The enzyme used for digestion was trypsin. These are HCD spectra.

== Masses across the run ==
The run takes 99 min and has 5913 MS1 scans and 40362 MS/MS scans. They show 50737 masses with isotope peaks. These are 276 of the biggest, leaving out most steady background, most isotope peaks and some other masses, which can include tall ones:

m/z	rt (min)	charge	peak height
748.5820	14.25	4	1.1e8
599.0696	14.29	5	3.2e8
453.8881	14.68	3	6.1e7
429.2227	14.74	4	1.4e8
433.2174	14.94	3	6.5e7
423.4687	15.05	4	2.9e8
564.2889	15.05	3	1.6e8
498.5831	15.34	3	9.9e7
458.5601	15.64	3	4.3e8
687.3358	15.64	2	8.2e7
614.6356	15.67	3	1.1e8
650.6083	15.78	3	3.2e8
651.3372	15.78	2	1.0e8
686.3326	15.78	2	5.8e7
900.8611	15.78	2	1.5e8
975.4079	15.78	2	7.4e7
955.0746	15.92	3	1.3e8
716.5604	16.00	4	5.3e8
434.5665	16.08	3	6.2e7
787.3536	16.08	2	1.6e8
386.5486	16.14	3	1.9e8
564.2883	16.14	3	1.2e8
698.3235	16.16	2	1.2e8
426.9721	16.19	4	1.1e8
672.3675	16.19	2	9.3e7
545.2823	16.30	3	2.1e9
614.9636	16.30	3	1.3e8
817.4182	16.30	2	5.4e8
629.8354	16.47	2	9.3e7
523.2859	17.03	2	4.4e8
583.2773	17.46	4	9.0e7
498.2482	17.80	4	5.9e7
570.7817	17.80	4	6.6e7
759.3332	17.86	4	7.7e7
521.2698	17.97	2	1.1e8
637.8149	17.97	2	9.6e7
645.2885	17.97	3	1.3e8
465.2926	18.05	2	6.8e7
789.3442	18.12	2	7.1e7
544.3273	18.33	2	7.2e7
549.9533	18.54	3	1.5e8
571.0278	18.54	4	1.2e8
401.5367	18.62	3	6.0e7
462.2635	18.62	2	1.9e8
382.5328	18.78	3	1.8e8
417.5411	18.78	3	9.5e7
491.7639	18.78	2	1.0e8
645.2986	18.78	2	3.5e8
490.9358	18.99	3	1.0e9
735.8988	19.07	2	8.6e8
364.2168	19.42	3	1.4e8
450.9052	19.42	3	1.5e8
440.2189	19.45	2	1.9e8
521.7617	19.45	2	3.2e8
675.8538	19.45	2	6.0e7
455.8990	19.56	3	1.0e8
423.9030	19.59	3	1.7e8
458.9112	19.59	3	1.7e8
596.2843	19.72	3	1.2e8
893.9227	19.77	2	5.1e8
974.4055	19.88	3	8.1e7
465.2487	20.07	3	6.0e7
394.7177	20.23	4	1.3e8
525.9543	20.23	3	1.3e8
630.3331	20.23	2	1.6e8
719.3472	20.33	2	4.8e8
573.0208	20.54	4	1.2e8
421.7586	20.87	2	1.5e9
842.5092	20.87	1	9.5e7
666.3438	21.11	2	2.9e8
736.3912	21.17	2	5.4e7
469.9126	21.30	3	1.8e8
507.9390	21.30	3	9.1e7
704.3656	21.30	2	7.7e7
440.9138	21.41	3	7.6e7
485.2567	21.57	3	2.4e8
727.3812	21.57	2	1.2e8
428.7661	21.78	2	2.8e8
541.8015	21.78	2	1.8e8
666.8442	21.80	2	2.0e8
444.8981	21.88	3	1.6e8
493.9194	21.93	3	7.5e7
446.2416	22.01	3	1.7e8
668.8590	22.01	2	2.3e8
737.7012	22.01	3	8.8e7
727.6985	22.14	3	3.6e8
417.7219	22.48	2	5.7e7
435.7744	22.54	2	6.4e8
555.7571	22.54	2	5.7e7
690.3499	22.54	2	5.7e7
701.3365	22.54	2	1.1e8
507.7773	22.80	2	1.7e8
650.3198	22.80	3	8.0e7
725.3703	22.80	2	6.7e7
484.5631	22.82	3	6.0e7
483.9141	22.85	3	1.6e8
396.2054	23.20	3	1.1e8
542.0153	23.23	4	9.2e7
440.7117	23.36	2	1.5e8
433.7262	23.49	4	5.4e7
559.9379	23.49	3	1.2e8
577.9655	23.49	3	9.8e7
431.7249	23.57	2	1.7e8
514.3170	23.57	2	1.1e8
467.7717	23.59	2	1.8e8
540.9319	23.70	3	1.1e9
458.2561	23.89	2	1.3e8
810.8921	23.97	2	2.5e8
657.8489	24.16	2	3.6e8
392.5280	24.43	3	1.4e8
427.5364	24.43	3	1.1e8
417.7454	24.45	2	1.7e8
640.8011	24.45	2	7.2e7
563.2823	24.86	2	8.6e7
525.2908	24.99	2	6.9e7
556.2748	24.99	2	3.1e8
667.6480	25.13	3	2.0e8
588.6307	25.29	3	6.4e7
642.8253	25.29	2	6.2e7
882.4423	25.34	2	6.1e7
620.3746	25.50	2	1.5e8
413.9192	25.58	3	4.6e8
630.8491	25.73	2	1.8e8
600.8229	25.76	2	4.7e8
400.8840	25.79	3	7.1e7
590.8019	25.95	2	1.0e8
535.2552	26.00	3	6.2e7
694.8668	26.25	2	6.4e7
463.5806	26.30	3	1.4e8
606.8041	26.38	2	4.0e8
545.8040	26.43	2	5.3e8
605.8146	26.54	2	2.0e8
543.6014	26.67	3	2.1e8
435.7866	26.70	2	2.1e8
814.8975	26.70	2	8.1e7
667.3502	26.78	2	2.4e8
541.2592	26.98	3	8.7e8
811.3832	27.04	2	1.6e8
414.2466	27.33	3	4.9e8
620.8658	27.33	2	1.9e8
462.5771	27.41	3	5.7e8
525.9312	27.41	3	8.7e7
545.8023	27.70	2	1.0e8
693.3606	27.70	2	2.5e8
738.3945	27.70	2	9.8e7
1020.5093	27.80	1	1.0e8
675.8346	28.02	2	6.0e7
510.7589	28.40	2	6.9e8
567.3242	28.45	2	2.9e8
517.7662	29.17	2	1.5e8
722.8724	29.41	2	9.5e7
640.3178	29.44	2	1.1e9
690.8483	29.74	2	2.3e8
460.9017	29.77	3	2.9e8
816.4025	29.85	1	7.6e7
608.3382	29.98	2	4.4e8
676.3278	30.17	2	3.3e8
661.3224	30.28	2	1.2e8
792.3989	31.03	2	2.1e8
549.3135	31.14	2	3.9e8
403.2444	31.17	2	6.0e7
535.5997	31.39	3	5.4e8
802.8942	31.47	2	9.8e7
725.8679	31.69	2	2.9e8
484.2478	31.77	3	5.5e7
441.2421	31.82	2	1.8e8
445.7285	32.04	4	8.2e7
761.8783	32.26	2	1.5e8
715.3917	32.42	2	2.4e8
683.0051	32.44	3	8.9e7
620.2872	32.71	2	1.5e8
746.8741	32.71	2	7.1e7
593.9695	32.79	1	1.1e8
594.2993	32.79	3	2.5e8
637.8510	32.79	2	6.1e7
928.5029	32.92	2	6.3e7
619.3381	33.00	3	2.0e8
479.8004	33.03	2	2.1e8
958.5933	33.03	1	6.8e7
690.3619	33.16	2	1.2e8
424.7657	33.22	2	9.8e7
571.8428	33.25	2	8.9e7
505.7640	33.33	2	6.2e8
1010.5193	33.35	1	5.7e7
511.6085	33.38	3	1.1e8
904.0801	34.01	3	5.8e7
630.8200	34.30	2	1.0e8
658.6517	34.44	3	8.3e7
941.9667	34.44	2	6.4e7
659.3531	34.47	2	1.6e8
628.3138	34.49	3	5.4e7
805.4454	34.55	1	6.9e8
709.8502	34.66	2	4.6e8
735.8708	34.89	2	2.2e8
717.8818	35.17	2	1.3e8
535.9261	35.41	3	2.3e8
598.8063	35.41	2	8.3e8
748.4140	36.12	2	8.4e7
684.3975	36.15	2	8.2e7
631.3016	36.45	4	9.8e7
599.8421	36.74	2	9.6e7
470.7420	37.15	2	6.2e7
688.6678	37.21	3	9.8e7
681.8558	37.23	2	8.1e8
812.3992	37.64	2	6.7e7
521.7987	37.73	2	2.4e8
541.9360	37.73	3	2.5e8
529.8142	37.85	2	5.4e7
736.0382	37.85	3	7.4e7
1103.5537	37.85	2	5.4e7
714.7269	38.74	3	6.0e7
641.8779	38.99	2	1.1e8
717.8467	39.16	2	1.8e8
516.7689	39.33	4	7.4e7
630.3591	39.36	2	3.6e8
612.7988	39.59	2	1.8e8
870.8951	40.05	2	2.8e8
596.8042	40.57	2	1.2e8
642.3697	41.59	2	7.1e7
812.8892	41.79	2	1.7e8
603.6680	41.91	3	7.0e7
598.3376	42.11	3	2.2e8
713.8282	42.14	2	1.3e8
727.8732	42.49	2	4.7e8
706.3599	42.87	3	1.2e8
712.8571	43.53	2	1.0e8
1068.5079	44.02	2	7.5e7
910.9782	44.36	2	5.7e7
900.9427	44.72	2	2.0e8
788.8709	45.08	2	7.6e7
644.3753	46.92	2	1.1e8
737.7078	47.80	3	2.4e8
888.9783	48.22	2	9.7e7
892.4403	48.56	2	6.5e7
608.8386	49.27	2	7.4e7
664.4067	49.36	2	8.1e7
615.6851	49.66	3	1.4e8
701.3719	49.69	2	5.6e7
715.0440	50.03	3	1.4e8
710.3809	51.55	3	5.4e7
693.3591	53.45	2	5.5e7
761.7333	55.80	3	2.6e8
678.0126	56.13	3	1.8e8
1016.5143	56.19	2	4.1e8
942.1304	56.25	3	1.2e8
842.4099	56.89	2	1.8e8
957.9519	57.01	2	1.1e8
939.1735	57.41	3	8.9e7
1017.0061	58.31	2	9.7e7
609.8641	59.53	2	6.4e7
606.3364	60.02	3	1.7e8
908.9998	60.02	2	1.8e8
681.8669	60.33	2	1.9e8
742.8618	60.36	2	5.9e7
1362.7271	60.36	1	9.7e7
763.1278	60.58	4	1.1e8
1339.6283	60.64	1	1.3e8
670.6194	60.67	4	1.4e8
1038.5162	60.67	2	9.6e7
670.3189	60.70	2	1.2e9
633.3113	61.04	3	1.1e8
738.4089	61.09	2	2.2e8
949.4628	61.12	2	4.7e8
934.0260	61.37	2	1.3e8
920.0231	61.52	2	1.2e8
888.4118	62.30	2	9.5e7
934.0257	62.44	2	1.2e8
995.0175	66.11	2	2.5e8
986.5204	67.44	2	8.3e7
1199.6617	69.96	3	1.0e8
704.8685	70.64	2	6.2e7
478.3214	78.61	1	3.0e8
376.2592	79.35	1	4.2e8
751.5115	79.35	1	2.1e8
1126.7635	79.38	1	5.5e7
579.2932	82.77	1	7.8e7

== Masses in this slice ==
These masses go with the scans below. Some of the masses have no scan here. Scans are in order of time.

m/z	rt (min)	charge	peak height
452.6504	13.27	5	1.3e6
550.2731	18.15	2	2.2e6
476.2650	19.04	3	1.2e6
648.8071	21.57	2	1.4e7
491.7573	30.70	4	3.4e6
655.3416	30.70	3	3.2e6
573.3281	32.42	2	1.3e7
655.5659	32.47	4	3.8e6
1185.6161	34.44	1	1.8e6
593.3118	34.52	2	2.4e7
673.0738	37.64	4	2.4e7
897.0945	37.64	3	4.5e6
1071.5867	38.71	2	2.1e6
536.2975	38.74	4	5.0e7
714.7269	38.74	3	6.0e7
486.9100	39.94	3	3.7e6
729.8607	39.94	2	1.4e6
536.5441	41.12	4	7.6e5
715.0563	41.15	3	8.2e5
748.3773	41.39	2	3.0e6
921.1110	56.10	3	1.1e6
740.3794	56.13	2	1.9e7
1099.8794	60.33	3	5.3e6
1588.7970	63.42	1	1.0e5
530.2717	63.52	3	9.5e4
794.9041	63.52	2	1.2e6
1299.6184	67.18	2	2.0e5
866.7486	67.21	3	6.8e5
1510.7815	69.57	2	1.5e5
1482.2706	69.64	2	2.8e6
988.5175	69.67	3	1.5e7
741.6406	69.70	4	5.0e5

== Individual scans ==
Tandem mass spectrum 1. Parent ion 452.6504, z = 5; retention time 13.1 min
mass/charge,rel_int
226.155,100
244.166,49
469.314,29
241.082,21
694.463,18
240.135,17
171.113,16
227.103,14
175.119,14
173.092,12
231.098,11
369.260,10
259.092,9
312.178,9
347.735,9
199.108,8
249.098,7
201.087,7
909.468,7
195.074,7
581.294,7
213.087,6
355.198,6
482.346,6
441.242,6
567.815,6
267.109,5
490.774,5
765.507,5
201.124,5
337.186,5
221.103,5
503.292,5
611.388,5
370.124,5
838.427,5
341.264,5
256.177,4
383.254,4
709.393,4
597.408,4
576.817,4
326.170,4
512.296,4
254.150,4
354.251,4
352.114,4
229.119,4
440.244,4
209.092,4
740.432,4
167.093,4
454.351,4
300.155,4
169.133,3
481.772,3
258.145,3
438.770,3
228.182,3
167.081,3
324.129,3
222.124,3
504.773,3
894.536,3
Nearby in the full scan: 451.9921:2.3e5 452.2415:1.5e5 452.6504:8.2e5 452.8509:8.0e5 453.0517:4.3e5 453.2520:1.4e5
Fragment matches:
b(2)	171.113
y(2)-18	226.155
y(2)	244.166
b(5)-18^2+	254.150
b(3)	300.155
internal PEV	326.170
internal EKP-18	337.186
y(6)^2+	347.735
y(3)-18	354.251
internal EKP	355.198
y(7)^2+	383.254
y(8)-18^2+	438.770
y(4)	469.314
y(9)-18^2+	503.292
b(9)^2+	504.773
y(9)^2+	512.296
y(10)-18^2+	567.815
y(10)^2+	576.817
internal PKEPE	581.294
y(5)	597.408
y(6)	694.463
y(8)	894.536
Interpretation: VAEKPKEPEVEEEAPKPKPK [0.99]

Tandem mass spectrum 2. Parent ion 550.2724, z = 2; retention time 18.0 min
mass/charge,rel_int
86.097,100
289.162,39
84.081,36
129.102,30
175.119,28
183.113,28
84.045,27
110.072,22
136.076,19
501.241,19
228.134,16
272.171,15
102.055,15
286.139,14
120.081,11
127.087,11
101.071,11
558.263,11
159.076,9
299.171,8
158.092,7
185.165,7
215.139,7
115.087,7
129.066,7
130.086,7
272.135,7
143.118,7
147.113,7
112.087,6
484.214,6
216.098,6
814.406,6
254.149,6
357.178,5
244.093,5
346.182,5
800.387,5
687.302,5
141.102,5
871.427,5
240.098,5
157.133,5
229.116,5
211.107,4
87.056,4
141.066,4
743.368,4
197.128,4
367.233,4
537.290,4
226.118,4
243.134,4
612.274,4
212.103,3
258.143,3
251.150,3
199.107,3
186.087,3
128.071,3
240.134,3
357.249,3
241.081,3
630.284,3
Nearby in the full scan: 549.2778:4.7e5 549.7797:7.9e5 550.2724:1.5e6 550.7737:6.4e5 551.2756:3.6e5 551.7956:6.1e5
Fragment matches:
imm(E-18)	84.045
imm(L/I)	86.097
imm(N)	87.056
imm(E)	102.055
imm(R-17)	112.087
a(1)	143.118
y(1)-17	158.092
y(1)	175.119
a(2)	258.143
y(2)-17	272.135
b(2)	286.139
y(2)	289.162
b(3)	357.178
y(4)-17	484.214
y(4)	501.241
y(5)-18	612.274
y(5)	630.284
y(6)	743.368
y(7)	814.406
Interpretation: (cam)-LDALEPDNR [0.55] / LD(cam)ALEPDNR [0.20]
Too few site-determining ions to place the modification firmly.

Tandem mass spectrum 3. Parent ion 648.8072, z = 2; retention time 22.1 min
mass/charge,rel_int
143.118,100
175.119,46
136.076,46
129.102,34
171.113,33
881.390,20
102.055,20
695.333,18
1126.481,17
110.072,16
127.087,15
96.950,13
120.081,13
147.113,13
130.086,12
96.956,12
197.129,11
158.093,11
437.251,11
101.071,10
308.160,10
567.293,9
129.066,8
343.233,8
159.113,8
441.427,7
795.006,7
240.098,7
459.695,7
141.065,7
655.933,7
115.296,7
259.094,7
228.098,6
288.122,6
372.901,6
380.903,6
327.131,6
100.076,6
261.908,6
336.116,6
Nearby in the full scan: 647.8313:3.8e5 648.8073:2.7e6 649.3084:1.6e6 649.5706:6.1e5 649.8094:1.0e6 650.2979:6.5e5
Fragment matches:
imm(E)	102.055
imm(Y)	136.076
a(2)	143.118
y(1)-17	158.093
b(2)	171.113
y(1)	175.119
internal EE	259.094
y(3)	437.251
y(5)	695.333
y(7)	881.390
y(10)	1126.481
Interpretation: GIGSTGEEEYVR [0.75]

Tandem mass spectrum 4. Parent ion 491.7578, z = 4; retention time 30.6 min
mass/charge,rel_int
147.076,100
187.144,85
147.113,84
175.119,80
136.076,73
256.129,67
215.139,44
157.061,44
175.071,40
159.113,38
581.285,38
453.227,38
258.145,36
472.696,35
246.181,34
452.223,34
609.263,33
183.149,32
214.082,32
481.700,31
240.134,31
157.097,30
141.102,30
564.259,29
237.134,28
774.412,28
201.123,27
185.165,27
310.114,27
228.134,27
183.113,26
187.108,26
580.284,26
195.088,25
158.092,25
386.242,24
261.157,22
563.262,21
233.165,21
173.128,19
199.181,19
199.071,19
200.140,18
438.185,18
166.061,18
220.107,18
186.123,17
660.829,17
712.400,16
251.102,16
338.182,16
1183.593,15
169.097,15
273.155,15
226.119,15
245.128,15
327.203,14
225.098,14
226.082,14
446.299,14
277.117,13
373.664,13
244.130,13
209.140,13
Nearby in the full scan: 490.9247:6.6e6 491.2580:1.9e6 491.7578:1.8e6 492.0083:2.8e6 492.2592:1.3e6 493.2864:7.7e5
Fragment matches:
a(2)	147.076
y(1)	147.113
b(2)-18	157.061
b(2)	175.071
b(3)-18	214.082
y(4)-17^2+	215.139
internal SGV-18	226.119
internal GVT-18	240.134
internal SGV	244.130
y(2)	246.181
internal GVT	258.145
internal HGD	310.114
y(4)	446.299
y(12)^2+	660.829
y(6)	712.400
y(11)	1183.593
Interpretation: SSGVTLVHGDLADHESLVK [0.90]

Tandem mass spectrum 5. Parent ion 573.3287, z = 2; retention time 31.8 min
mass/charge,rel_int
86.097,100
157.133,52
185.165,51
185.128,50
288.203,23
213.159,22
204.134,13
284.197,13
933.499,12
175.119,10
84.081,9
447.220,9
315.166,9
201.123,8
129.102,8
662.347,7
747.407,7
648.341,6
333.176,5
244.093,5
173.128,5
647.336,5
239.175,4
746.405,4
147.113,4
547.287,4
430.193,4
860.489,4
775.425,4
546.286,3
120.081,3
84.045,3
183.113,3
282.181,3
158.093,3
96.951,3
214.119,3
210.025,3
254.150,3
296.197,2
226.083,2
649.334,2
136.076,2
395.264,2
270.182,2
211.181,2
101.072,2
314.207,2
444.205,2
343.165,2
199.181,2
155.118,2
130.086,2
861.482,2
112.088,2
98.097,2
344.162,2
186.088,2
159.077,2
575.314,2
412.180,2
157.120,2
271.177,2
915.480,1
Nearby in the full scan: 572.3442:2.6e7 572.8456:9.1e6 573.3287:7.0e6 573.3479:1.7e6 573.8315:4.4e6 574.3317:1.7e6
Fragment matches:
imm(L/I)	86.097
imm(R-17)	112.088
y(1)-17	158.093
internal GT	159.077
internal LS-28	173.128
y(1)	175.119
internal LS-18	183.113
a(2)	185.165
internal LS	201.123
b(2)	213.159
b(3)	270.182
y(2)-17	271.177
y(2)	288.203
y(5)	575.314
y(6)	662.347
y(7)	775.425
y(9)-18	915.480
y(9)	933.499
Interpretation: LVGTLSATDLR [0.75] / LVGTISATDLR [0.25]
These differ only by I and L, which have the same mass.
Probably co-isolated: AIVIVTVNEGK/2 at m/z 571.84, with y(1) 147.113, b(2) 185.128, y(2) 204.134, b(3) 284.197, y(3) 333.176, y(4) 447.220, y(5) 546.286, y(6) 647.336, y(7) 746.405

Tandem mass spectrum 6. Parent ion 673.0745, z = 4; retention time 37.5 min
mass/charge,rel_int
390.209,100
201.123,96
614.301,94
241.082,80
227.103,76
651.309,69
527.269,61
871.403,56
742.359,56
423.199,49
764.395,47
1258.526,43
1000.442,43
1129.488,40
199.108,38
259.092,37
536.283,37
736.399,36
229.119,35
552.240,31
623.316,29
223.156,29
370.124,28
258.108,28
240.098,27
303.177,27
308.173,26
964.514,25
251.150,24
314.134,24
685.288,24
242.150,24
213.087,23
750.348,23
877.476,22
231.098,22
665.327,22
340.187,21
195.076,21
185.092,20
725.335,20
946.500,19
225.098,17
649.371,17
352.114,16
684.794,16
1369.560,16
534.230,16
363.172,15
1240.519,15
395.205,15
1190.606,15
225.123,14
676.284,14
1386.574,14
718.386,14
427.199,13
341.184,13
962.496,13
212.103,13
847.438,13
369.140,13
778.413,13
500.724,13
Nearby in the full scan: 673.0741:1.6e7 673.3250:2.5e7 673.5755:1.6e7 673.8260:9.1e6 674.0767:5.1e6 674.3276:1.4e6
Fragment matches:
internal SP	185.092
internal PE-28	199.108
a(2)	201.123
internal LH-28	223.156
internal SH	225.098
internal PE	227.103
b(2)	229.119
internal EE-28	231.098
internal QE-18	240.098
internal EE-18	241.082
internal LQ	242.150
internal LH	251.150
internal QE	258.108
internal EE	259.092
y(2)	303.177
internal GLH	308.173
internal SPE	314.134
internal PEL	340.187
y(6)-17^2+	363.172
y(3)	390.209
internal DGLH	423.199
y(7)-18^2+	427.199
y(8)^2+	500.724
y(4)	527.269
y(5)	614.301
a(6)	623.316
b(6)	651.309
y(11)-18^2+	684.794
y(11)-17^2+	685.288
y(6)-17	725.335
a(7)	736.399
y(6)	742.359
b(7)	764.395
y(7)	871.403
b(8)	877.476
b(9)-18	946.500
b(9)	964.514
y(8)	1000.442
y(9)	1129.488
b(11)	1190.606
y(10)-18	1240.519
y(10)	1258.526
y(11)-17	1369.560
Interpretation: VEDGLHIISPELQEEEEQSHSQR [0.99]

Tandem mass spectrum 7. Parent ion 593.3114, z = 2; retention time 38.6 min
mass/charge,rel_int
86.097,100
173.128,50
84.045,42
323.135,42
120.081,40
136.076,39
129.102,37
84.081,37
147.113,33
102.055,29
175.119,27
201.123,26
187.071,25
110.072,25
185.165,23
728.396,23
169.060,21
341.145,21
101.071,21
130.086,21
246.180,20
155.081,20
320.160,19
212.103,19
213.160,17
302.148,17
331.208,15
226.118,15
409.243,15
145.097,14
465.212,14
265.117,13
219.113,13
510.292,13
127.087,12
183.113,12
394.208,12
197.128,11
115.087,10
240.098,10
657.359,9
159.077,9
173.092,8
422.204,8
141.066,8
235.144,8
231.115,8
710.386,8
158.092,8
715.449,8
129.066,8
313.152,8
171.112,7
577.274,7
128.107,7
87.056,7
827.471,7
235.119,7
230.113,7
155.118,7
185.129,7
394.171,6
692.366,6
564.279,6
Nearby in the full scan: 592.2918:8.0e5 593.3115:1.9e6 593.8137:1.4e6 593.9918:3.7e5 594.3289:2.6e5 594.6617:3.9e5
Fragment matches:
imm(E-18)	84.045
imm(K-17)	84.081
a(1)	102.055
imm(F)	120.081
y(1)-18	129.102
y(1)-17	130.086
imm(Y)	136.076
y(1)	147.113
a(2)	159.077
b(2)-18	169.060
b(2)	187.071
a(3)	230.113
b(3)-18	240.098
y(2)	246.180
internal AFT-18	302.148
internal AFT	320.160
b(4)-18	341.145
y(3)	409.243
y(4)	510.292
y(5)	657.359
y(6)-18	710.386
y(6)	728.396
y(7)	827.471
Interpretation: EGATVAFTYVK [0.99]

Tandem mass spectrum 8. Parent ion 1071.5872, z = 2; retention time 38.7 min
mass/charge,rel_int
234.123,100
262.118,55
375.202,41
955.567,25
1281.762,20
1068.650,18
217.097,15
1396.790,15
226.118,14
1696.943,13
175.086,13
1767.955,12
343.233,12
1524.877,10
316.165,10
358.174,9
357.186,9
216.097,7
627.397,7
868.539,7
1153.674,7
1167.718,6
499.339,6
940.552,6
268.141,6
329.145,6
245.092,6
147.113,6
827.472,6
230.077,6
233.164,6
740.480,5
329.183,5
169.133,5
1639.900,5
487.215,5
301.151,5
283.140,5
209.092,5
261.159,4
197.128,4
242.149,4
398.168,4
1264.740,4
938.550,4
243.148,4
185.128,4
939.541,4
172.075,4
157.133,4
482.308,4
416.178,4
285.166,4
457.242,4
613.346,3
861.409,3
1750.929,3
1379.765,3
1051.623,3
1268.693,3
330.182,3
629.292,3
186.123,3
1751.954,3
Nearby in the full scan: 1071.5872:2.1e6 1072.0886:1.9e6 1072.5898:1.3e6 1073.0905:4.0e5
Fragment matches:
y(1)	147.113
internal LA-28	157.133
internal PV-28	169.133
internal LA	185.128
internal PV	197.128
internal SQ	216.097
internal DN	230.077
internal FL-28	233.164
a(2)	234.123
internal QI	242.149
b(2)-17	245.092
internal FL	261.159
b(2)	262.118
internal QR	285.166
internal GDK	301.151
internal DNV	329.145
internal ISQ	329.183
y(3)	343.233
b(3)-17	358.174
b(3)	375.202
internal GDKD	416.178
internal KDNV	457.242
y(4)-17	482.308
y(4)	499.339
y(5)	627.397
y(6)	740.480
b(8)	861.409
y(7)	868.539
y(8)	955.567
y(9)-17	1051.623
y(9)	1068.650
y(10)	1167.718
y(11)-17	1264.740
y(11)	1281.762
y(12)-17	1379.765
y(12)	1396.790
y(13)	1524.877
y(14)	1639.900
y(15)	1696.943
y(16)-17	1750.929
y(16)	1767.955
Interpretation: NFLAGDKDNVISQIQRPVK [0.99]

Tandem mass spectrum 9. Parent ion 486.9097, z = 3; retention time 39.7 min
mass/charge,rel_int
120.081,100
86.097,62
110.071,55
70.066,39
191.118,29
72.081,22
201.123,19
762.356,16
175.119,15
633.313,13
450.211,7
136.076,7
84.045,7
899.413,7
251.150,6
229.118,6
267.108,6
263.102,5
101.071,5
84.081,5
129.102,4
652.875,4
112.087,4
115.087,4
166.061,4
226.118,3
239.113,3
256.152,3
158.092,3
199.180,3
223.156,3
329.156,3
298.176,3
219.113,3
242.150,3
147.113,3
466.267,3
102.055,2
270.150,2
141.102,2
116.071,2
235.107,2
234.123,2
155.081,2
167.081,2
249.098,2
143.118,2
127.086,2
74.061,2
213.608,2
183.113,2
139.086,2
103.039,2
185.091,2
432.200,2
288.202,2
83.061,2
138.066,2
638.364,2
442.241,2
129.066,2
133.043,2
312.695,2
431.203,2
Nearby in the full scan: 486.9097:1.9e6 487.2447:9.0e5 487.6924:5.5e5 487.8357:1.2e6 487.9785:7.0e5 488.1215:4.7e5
Fragment matches:
imm(E-18)	84.045
imm(L/I)	86.097
imm(Q)	101.071
imm(E)	102.055
imm(H)	110.071
imm(R-17)	112.087
imm(F)	120.081
imm(C(cam))	133.043
y(1)-17	158.092
y(1)	175.119
a(2)	191.118
internal DL-28	201.123
b(2)	219.113
internal LH-28	223.156
internal DL	229.118
internal FD-28	235.107
internal HE-28	239.113
internal HE-18	249.098
internal LH	251.150
internal FD	263.102
internal HE	267.108
y(2)	288.202
y(3)-17	431.203
y(7)^2+	450.211
y(5)	633.313
y(6)	762.356
y(7)	899.413
Interpretation: AFDLLHEGQC(cam)LR [0.99]

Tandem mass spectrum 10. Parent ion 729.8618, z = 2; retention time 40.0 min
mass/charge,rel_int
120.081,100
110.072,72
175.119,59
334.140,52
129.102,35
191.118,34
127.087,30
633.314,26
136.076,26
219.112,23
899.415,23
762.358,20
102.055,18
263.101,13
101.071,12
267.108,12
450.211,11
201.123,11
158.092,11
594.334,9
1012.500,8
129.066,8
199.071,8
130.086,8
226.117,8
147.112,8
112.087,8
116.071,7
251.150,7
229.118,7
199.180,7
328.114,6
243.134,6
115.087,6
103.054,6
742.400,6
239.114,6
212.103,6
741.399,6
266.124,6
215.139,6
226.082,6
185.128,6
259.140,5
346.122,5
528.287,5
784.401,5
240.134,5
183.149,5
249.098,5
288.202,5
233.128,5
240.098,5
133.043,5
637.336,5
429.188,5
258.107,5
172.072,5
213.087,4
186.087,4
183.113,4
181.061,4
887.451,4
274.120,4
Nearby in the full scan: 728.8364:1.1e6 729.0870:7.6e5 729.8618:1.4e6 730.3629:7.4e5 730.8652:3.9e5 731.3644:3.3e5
The same neutral mass as scan 9, in a different charge state and at about the same time. Recurring here: scan 9's b(2), y(1), y(2), y(5), y(6), y(7) and y(7)^2+.
Fragment matches:
imm(Q)	101.071
imm(E)	102.055
imm(H)	110.072
imm(R-17)	112.087
imm(F)	120.081
imm(C(cam))	133.043
y(1)-17	158.092
y(1)	175.119
internal GQ	186.087
a(2)	191.118
internal DL-28	201.123
b(2)	219.112
internal DL	229.118
internal HE-28	239.114
internal HE-18	249.098
internal LH	251.150
internal FD	263.101
internal HE	267.108
internal C(cam)L	274.120
y(2)	288.202
b(3)	334.140
y(7)^2+	450.211
y(5)	633.314
y(6)	762.358
y(7)	899.415
y(8)	1012.500
Interpretation: AFDLLHEGQC(cam)LR [0.99]

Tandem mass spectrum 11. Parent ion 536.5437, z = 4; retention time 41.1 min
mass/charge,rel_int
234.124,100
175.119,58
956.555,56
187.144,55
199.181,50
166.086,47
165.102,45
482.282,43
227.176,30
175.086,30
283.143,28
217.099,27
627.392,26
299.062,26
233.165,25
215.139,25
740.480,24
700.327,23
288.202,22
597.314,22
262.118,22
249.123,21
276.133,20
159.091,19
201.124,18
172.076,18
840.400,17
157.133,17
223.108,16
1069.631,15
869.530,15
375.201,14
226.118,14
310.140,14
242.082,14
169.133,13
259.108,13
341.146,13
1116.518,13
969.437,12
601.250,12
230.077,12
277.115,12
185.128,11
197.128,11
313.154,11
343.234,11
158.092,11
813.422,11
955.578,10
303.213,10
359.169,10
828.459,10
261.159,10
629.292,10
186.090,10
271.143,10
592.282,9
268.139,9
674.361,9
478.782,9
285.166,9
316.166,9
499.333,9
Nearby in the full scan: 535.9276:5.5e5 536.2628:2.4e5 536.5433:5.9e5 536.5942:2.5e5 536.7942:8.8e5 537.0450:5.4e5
Relative to scan 8, the neutral mass is about 0.99 Da heavier. Recurring here: that scan's b(2), b(3), y(3), y(4), y(5) and y(6). Shifted by that mass: that scan's y(7) to 869.530, y(8) to 956.555, y(9) to 1069.631.
Fragment matches:
a(2)	234.124
b(2)	262.118
y(3)	343.234
b(3)	375.201
y(8)^2+	478.782
y(4)	499.333
b(6)-17	601.250
y(5)	627.392
y(6)	740.480
y(7)	869.530
y(8)	956.555
y(9)	1069.631
Interpretation: NFLAGDKDNVISQ(deam)IQRPVK [0.98]

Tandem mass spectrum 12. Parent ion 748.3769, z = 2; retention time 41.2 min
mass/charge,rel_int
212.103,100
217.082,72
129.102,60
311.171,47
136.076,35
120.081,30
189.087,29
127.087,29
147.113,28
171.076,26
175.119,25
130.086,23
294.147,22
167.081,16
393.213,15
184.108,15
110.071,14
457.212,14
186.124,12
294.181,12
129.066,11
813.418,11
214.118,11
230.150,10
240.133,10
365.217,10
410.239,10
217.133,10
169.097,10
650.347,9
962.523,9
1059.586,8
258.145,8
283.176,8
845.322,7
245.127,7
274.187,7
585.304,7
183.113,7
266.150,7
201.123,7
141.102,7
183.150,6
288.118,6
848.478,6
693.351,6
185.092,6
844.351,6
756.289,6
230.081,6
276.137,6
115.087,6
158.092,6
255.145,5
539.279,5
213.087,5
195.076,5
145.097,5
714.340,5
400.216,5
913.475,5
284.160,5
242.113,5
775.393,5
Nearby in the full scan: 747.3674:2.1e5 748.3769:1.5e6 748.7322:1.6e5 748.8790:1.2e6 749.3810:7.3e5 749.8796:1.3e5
Fragment matches: nothing assigned
Interpretation: unassigned

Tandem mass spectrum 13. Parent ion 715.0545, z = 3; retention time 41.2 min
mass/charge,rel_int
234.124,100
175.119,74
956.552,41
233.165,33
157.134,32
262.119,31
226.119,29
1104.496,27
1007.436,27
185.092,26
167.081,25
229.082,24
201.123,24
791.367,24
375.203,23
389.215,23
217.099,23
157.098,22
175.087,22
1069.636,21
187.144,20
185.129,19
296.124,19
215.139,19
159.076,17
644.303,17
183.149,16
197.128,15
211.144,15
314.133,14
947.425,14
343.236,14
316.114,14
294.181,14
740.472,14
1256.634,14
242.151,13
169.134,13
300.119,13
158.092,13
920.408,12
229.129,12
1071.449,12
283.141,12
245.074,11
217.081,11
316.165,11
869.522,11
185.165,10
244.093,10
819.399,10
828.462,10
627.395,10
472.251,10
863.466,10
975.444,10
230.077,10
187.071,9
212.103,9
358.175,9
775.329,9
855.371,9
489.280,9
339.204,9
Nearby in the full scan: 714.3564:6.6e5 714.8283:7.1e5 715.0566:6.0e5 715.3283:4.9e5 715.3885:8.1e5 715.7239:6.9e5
The same neutral mass as scan 11, in a different charge state and at about the same time. The peaks in common include that scan's b(2), b(3), y(3), y(5), y(6), y(7), y(8) and y(9).
Fragment matches:
a(2)	234.124
internal LAG	242.151
internal AGD	244.093
b(2)	262.119
y(3)	343.236
b(3)-17	358.175
b(3)	375.203
y(5)	627.395
y(6)	740.472
y(7)	869.522
y(8)	956.552
y(9)	1069.636
b(12)-18	1256.634
Interpretation: NFLAGDKDNVISQ(deam)IQRPVK [0.98]

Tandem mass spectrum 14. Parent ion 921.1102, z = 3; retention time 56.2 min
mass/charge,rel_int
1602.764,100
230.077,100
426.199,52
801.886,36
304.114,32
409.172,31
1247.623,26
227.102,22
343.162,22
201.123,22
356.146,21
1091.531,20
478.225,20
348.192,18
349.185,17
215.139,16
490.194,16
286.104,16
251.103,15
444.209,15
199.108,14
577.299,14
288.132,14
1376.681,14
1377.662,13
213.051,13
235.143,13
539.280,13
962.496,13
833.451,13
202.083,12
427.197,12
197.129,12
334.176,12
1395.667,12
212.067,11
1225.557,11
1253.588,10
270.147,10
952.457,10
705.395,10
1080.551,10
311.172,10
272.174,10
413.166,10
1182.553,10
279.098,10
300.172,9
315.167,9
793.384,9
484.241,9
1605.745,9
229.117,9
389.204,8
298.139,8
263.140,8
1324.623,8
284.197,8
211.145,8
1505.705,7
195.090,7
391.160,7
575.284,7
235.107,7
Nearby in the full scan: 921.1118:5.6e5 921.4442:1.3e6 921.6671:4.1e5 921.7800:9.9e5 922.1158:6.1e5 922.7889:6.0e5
Fragment matches:
internal LT-18	197.129
internal PE-28	199.108
internal DI-28	201.123
a(2)	202.083
internal IP	211.145
b(2)-18	212.067
b(2)-17	213.051
internal LT	215.139
internal PE	227.102
internal DI	229.117
b(2)	230.077
internal LW-28	272.174
internal TSD-18	286.104
internal LW	300.172
internal TSD	304.114
a(3)	315.167
b(3)	343.162
y(3)	349.185
internal PEE	356.146
internal PEEG	413.166
b(4)-18	426.199
b(4)	444.209
y(4)	478.225
internal WTSD	490.194
b(5)-18	539.280
y(5)	577.299
y(6)	705.395
y(14)-17^2+	793.384
y(14)^2+	801.886
y(7)	833.451
y(8)	962.496
y(9)	1091.531
y(11)	1247.623
y(12)	1376.681
y(13)	1505.705
y(14)	1602.764
Interpretation: DNLTLWTSDIPEEGVEEQKVESSR [0.99]

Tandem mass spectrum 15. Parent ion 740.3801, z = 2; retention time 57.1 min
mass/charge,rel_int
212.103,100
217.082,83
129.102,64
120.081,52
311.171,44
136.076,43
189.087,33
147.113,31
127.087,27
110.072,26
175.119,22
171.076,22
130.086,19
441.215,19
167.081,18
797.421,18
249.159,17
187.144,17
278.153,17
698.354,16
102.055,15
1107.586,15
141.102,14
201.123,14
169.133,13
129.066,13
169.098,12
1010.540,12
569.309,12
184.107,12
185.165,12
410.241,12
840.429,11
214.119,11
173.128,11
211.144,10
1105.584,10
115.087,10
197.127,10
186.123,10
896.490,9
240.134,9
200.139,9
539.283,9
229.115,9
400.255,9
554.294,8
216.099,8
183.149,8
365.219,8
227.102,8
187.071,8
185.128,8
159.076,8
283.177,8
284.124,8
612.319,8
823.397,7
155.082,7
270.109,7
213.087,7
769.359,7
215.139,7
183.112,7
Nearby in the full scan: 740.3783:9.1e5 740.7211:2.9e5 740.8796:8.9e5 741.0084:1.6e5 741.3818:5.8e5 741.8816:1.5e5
Fragment matches: nothing assigned
Interpretation: no reliable match

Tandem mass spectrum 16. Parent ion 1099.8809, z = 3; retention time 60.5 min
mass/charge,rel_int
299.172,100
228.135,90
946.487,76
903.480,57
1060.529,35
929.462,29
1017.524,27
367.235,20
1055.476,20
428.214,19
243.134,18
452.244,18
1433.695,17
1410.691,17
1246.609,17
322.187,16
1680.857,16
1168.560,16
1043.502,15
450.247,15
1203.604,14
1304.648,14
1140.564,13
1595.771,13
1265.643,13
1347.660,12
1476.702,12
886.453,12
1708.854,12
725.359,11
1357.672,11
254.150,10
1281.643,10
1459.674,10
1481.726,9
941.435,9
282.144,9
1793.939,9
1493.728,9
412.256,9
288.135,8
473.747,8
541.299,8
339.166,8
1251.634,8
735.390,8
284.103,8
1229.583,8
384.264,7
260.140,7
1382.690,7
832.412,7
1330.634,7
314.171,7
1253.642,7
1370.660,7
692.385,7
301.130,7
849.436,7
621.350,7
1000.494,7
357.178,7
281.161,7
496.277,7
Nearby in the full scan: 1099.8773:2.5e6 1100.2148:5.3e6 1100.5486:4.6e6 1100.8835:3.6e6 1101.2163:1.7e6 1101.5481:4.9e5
Fragment matches:
b(2)	228.135
internal LE	243.134
internal TW-28	260.140
b(3)-18	281.161
b(3)-17	282.144
internal TW	288.135
b(3)	299.172
internal WN	301.130
internal ALE	314.171
y(2)	322.187
internal EGGL	357.178
a(4)	384.264
b(4)	412.256
internal NALE	428.214
y(3)	450.247
y(7)^2+	473.747
b(5)	541.299
y(4)	621.350
internal PDNRIE	725.359
y(5)	735.390
y(6)-17	832.412
y(6)	849.436
y(7)-17	929.462
y(7)	946.487
y(25)^3+	1000.494
y(8)-17	1043.502
y(8)	1060.529
y(9)-17	1229.583
y(9)	1246.609
b(11)	1265.643
y(10)	1347.660
y(23)-17^2+	1370.660
y(11)-17	1459.674
y(11)	1476.702
b(13)	1481.726
b(15)	1595.771
a(16)	1680.857
b(16)	1708.854
Interpretation: LNALEPDNRIESEGGLIETWNPNNK(carb)QFR [0.90]

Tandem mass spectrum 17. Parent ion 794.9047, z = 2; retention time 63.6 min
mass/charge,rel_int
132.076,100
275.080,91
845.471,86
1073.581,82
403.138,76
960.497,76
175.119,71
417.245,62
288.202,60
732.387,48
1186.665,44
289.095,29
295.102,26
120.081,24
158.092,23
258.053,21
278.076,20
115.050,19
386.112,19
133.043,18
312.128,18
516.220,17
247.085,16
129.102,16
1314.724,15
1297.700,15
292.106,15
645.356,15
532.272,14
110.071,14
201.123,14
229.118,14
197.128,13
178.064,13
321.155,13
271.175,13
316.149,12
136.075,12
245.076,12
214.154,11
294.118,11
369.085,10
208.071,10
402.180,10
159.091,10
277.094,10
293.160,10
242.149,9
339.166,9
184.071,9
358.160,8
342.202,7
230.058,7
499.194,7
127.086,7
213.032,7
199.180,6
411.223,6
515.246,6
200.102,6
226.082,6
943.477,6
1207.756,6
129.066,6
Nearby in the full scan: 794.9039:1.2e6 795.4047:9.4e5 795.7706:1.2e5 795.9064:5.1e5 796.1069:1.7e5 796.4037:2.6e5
Fragment matches:
imm(C(cam))	133.043
y(1)-17	158.092
y(1)	175.119
internal LS	201.123
internal QL-28	214.154
internal LD	229.118
internal QL	242.149
internal DE	245.076
a(2)	247.085
b(2)-17	258.053
y(2)-17	271.175
b(2)	275.080
y(2)	288.202
internal C(cam)Q	289.095
internal DLS	316.149
internal LLD	342.202
internal LDE	358.160
b(3)-17	386.112
internal C(cam)QL	402.180
b(3)	403.138
y(3)	417.245
b(4)-17	499.194
y(4)-17	515.246
b(4)	516.220
y(4)	532.272
y(5)	645.356
y(6)	732.387
y(7)	845.471
y(8)-17	943.477
y(8)	960.497
y(9)	1073.581
y(10)	1186.665
y(11)-17	1297.700
y(11)	1314.724
Interpretation: NC(cam)QLLDLSLDELR [0.99]

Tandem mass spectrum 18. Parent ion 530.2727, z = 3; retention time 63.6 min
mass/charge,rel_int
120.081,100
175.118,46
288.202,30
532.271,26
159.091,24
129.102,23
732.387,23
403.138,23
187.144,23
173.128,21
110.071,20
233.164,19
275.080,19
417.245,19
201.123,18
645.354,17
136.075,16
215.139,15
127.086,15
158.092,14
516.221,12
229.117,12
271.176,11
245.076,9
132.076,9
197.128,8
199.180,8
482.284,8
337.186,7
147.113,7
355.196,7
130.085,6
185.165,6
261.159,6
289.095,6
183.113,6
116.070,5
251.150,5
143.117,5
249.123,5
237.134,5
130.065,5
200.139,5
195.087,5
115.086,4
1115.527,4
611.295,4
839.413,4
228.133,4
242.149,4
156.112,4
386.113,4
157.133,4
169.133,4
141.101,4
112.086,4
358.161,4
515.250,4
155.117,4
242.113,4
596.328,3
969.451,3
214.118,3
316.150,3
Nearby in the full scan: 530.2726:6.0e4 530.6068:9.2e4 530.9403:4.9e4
Same neutral mass as scan 17, at another charge and at about the same time. The peaks in common include that scan's b(3), b(4), y(1), y(2), y(3), y(4), y(5) and y(6).
Fragment matches:
imm(R-17)	112.086
y(1)-17	158.092
y(1)	175.118
y(2)-17	271.176
b(2)	275.080
y(2)	288.202
internal DLS	316.150
internal LDE	358.161
b(3)-17	386.113
b(3)	403.138
y(3)	417.245
y(4)-17	515.250
b(4)	516.221
y(4)	532.271
b(5)-18	611.295
y(5)	645.354
y(6)	732.387
b(7)-18	839.413
Interpretation: NC(cam)QLLDLSLDELR [0.99]

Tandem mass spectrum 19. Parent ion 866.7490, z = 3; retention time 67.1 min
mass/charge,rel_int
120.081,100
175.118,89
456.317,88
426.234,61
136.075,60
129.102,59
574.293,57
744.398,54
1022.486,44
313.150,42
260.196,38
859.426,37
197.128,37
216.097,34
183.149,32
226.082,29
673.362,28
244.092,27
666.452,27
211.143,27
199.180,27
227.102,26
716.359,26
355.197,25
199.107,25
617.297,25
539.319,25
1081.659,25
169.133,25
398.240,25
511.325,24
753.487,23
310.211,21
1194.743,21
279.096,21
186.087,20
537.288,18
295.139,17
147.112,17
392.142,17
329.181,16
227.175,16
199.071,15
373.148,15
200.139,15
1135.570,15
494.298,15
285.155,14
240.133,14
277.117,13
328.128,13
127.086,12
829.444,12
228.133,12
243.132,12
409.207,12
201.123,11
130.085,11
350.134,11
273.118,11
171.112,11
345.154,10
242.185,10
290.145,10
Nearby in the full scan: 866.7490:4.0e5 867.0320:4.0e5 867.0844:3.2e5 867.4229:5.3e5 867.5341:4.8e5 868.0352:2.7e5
Fragment matches:
imm(F)	120.081
imm(Y)	136.075
y(1)	175.118
a(2)	216.097
b(2)-18	226.082
internal AVG	228.133
b(2)	244.092
y(2)-17	273.118
internal VGQ	285.155
y(2)	290.145
internal YDA	350.134
internal PEK	355.197
b(3)-18	373.148
internal FED	392.142
y(5)	574.293
y(6)	673.362
internal PEKFDV	716.359
y(7)	744.398
y(8)	859.426
y(9)	1022.486
y(10)	1135.570
Interpretation: ENFEDLPEKFDVIYDAVGQVDR [0.90]
Probably co-isolated: LPTNILSQISPLPVLK/2 at m/z 867.03, with y(1) 147.112, b(2) 211.143, y(2) 260.196, b(4) 426.234, y(4) 456.317, b(5) 539.319, y(6) 666.452, y(7) 753.487, y(10) 1081.659, y(11) 1194.743

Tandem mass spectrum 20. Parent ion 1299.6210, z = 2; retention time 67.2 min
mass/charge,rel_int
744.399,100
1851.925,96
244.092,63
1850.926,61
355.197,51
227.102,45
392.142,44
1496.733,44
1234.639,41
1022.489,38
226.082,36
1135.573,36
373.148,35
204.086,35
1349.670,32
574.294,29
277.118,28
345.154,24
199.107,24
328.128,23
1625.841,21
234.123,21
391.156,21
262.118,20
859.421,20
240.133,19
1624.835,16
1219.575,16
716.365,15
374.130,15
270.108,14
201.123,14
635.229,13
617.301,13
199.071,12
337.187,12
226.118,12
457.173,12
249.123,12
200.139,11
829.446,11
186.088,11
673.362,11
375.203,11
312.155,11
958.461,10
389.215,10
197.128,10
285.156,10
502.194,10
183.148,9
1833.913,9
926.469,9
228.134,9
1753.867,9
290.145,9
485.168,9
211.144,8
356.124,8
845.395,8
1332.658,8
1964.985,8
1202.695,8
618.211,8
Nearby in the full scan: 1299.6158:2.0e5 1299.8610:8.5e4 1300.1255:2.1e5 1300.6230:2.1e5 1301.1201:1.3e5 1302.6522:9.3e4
The same neutral mass as scan 19, in a different charge state and at about the same time. Shared peaks include scan 19's b(2), y(2), y(5), y(6), y(7), y(8), y(9) and y(10).
Fragment matches:
internal LP-28	183.148
internal GQ	186.088
internal PE-28	199.107
internal QV-28	200.139
internal LP	211.144
b(2)-18	226.082
internal PE	227.102
internal QV	228.134
internal NF-28	234.123
b(2)	244.092
internal FE-28	249.123
internal NF	262.118
internal FE	277.118
internal VGQ	285.156
y(2)	290.145
internal PEK-18	337.187
internal PEK	355.197
b(3)-18	373.148
b(3)-17	374.130
y(3)	389.215
b(3)	391.156
internal FED	392.142
b(4)-18	502.194
y(5)	574.294
b(5)	635.229
y(6)	673.362
internal PEKFDV	716.365
y(7)	744.399
y(8)	859.421
y(9)	1022.489
y(10)	1135.573
y(11)	1234.639
y(12)	1349.670
y(13)	1496.733
y(14)	1624.835
y(14) isotope	1625.841
y(15)	1753.867
y(16)-17	1833.913
y(16)	1850.926
y(16) isotope	1851.925
Interpretation: ENFEDLPEKFDVIYDAVGQVDR [0.99]

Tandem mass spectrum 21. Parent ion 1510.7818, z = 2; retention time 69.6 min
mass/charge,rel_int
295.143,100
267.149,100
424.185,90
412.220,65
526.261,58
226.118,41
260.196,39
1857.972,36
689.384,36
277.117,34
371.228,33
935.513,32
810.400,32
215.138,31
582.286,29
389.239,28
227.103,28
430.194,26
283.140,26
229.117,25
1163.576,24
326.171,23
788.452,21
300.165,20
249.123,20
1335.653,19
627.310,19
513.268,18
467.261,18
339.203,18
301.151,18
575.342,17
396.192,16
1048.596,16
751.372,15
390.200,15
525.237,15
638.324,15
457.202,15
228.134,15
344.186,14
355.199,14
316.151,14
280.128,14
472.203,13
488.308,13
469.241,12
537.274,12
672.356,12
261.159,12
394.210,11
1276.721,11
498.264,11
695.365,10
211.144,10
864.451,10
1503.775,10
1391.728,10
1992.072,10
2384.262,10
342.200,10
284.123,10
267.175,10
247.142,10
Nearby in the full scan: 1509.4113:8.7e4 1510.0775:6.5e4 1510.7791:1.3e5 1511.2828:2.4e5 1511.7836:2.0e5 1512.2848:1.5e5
Fragment matches:
internal IT	215.138
internal PQ	226.118
internal PE	227.103
internal DL	229.117
internal FV	247.142
internal FE-28	249.123
y(2)	260.196
internal IF	261.159
a(2)	267.149
internal FE	277.117
internal VNS-18	283.140
b(2)	295.143
internal K(cam)N	300.165
internal VNS	301.151
internal SVE	316.151
internal PQL	339.203
internal LDI	342.200
y(3)-18	371.228
y(3)	389.239
internal FEI	390.200
internal PEK(cam)-18	394.210
a(3)	396.192
internal PEK(cam)	412.220
b(3)	424.185
internal NSVE	430.194
internal PQLQ	467.261
internal QDLD	472.203
y(4)	488.308
internal TPEK(cam)	513.268
internal PEK(cam)N	526.261
b(4)	537.274
y(5)	575.342
internal PQLQD	582.286
b(5)	638.324
y(6)-17	672.356
y(6)	689.384
internal PEK(cam)NPQ	751.372
y(7)	788.452
y(8)	935.513
y(9)	1048.596
b(9)	1163.576
y(11)	1276.721
y(12)	1391.728
b(15)	1857.972
Interpretation: FFEITPEK(cam)NPQLQDLDIFVNSVEIK [0.55] / FFEITPE(cam)KNPQLQDLDIFVNSVEIK [0.20]
Too few site-determining ions to place the modification firmly.

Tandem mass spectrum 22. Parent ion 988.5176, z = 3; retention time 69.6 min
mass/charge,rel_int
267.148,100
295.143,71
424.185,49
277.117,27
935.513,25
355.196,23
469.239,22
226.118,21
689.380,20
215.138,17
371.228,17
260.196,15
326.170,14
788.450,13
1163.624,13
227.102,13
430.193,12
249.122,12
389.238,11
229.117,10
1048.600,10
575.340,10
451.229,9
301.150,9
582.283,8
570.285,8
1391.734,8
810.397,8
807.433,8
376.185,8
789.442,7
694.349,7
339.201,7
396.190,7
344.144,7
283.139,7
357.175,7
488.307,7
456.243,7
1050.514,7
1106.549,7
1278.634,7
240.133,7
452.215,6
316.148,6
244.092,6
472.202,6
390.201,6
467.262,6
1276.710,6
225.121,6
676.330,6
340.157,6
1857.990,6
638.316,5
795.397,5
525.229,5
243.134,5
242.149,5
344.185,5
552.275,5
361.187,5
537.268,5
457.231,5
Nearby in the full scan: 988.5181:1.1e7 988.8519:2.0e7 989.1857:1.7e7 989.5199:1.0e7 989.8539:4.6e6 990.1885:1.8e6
Fragment matches:
internal IT	215.138
internal EI-18	225.121
internal PQ	226.118
internal PE	227.102
internal DL	229.117
internal QL	242.149
internal EI	243.134
internal QD	244.092
internal FE-28	249.122
y(2)	260.196
a(2)	267.148
internal FE	277.117
internal VNS-18	283.139
b(2)	295.143
internal VNS	301.150
internal SVE	316.148
internal PQL	339.201
internal DLD	344.144
internal PEK	355.196
internal LQD	357.175
internal FVN	361.187
y(3)-18	371.228
internal DIF	376.185
y(3)	389.238
internal FEI	390.201
a(3)	396.190
b(3)	424.185
internal NSVE	430.193
internal TPEK	456.243
internal PQLQ	467.262
internal PEKN	469.239
internal QDLD	472.202
y(4)	488.307
b(4)	537.268
y(5)	575.340
internal PQLQD	582.283
b(5)	638.316
y(6)	689.380
internal PEKNPQ	694.349
y(7)	788.450
y(8)	935.513
y(9)	1048.600
b(9)	1106.549
y(10)	1163.624
y(11)	1276.710
y(12)	1391.734
y(16)	1857.990
Interpretation: FFEITPEKNPQLQDLDIFVNSVEIK [0.99]

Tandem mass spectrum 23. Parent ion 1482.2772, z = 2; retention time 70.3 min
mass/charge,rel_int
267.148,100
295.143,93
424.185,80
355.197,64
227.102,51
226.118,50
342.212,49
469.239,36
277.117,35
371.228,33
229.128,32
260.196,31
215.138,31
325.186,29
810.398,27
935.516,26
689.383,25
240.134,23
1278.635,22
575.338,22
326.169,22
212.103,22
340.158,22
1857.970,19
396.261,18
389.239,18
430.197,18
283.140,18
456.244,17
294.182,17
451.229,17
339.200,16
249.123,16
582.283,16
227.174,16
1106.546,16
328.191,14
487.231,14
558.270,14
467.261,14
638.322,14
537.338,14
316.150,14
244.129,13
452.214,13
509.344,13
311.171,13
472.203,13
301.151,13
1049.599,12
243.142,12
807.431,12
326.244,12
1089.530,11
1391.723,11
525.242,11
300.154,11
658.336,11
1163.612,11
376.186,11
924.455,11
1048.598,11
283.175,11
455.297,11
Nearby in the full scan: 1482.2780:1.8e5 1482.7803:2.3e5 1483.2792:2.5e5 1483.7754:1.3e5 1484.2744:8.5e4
The same neutral mass as scan 22, at another charge. Recurring here: that scan's y(2), y(3), y(5), y(6), y(8), y(9), y(12) and y(16).
Fragment matches:
y(2)	260.196
a(2)	267.148
internal VNS-18	283.140
b(2)	295.143
internal VNS	301.151
internal SVE	316.150
internal PQL	339.200
internal NPQ	340.158
internal PEK	355.197
y(3)-18	371.228
internal DIF	376.186
y(3)	389.239
b(3)	424.185
internal TPEK	456.244
internal PQLQ	467.261
internal PEKN	469.239
internal QDLD	472.203
y(5)	575.338
internal PQLQD	582.283
b(5)	638.322
y(6)	689.383
y(8)	935.516
y(9)	1048.598
y(9) isotope	1049.599
b(9)-17	1089.530
b(9)	1106.546
y(12)	1391.723
y(16)	1857.970
Interpretation: FFEITPEKNPQLQDLDIFVNSVEIK [0.98]

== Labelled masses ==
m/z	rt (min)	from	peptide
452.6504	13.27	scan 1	VAEKPKEPEVEEEAPKPKPK
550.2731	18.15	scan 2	(cam)-LDALEPDNR (uncertain)
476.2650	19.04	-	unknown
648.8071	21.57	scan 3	GIGSTGEEEYVR (uncertain)
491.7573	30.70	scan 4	SSGVTLVHGDLADHESLVK
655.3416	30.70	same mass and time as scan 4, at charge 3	SSGVTLVHGDLADHESLVK
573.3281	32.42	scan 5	LVGTLSATDLR (I or L uncertain)
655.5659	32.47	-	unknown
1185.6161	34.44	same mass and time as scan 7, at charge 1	EGATVAFTYVK
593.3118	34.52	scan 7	EGATVAFTYVK
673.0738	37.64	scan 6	VEDGLHIISPELQEEEEQSHSQR
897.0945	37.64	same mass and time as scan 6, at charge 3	VEDGLHIISPELQEEEEQSHSQR
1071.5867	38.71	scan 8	NFLAGDKDNVISQIQRPVK
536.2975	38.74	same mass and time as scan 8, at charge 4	NFLAGDKDNVISQIQRPVK
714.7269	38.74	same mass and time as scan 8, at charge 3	NFLAGDKDNVISQIQRPVK
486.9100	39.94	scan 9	AFDLLHEGQC(cam)LR
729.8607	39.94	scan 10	AFDLLHEGQC(cam)LR
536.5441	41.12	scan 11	NFLAGDKDNVISQ(deam)IQRPVK
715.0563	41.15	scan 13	NFLAGDKDNVISQ(deam)IQRPVK
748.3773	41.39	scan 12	unknown
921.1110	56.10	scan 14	DNLTLWTSDIPEEGVEEQKVESSR
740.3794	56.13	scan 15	unknown
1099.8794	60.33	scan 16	LNALEPDNRIESEGGLIETWNPNNK(carb)QFR
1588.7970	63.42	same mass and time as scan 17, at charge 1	NC(cam)QLLDLSLDELR
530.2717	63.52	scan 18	NC(cam)QLLDLSLDELR
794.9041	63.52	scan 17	NC(cam)QLLDLSLDELR
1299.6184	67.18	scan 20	ENFEDLPEKFDVIYDAVGQVDR
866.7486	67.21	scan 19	ENFEDLPEKFDVIYDAVGQVDR
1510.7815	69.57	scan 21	FFEITPEK(cam)NPQLQDLDIFVNSVEIK (uncertain)
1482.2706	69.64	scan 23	FFEITPEKNPQLQDLDIFVNSVEIK
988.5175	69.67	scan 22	FFEITPEKNPQLQDLDIFVNSVEIK
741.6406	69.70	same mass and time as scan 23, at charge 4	FFEITPEKNPQLQDLDIFVNSVEIK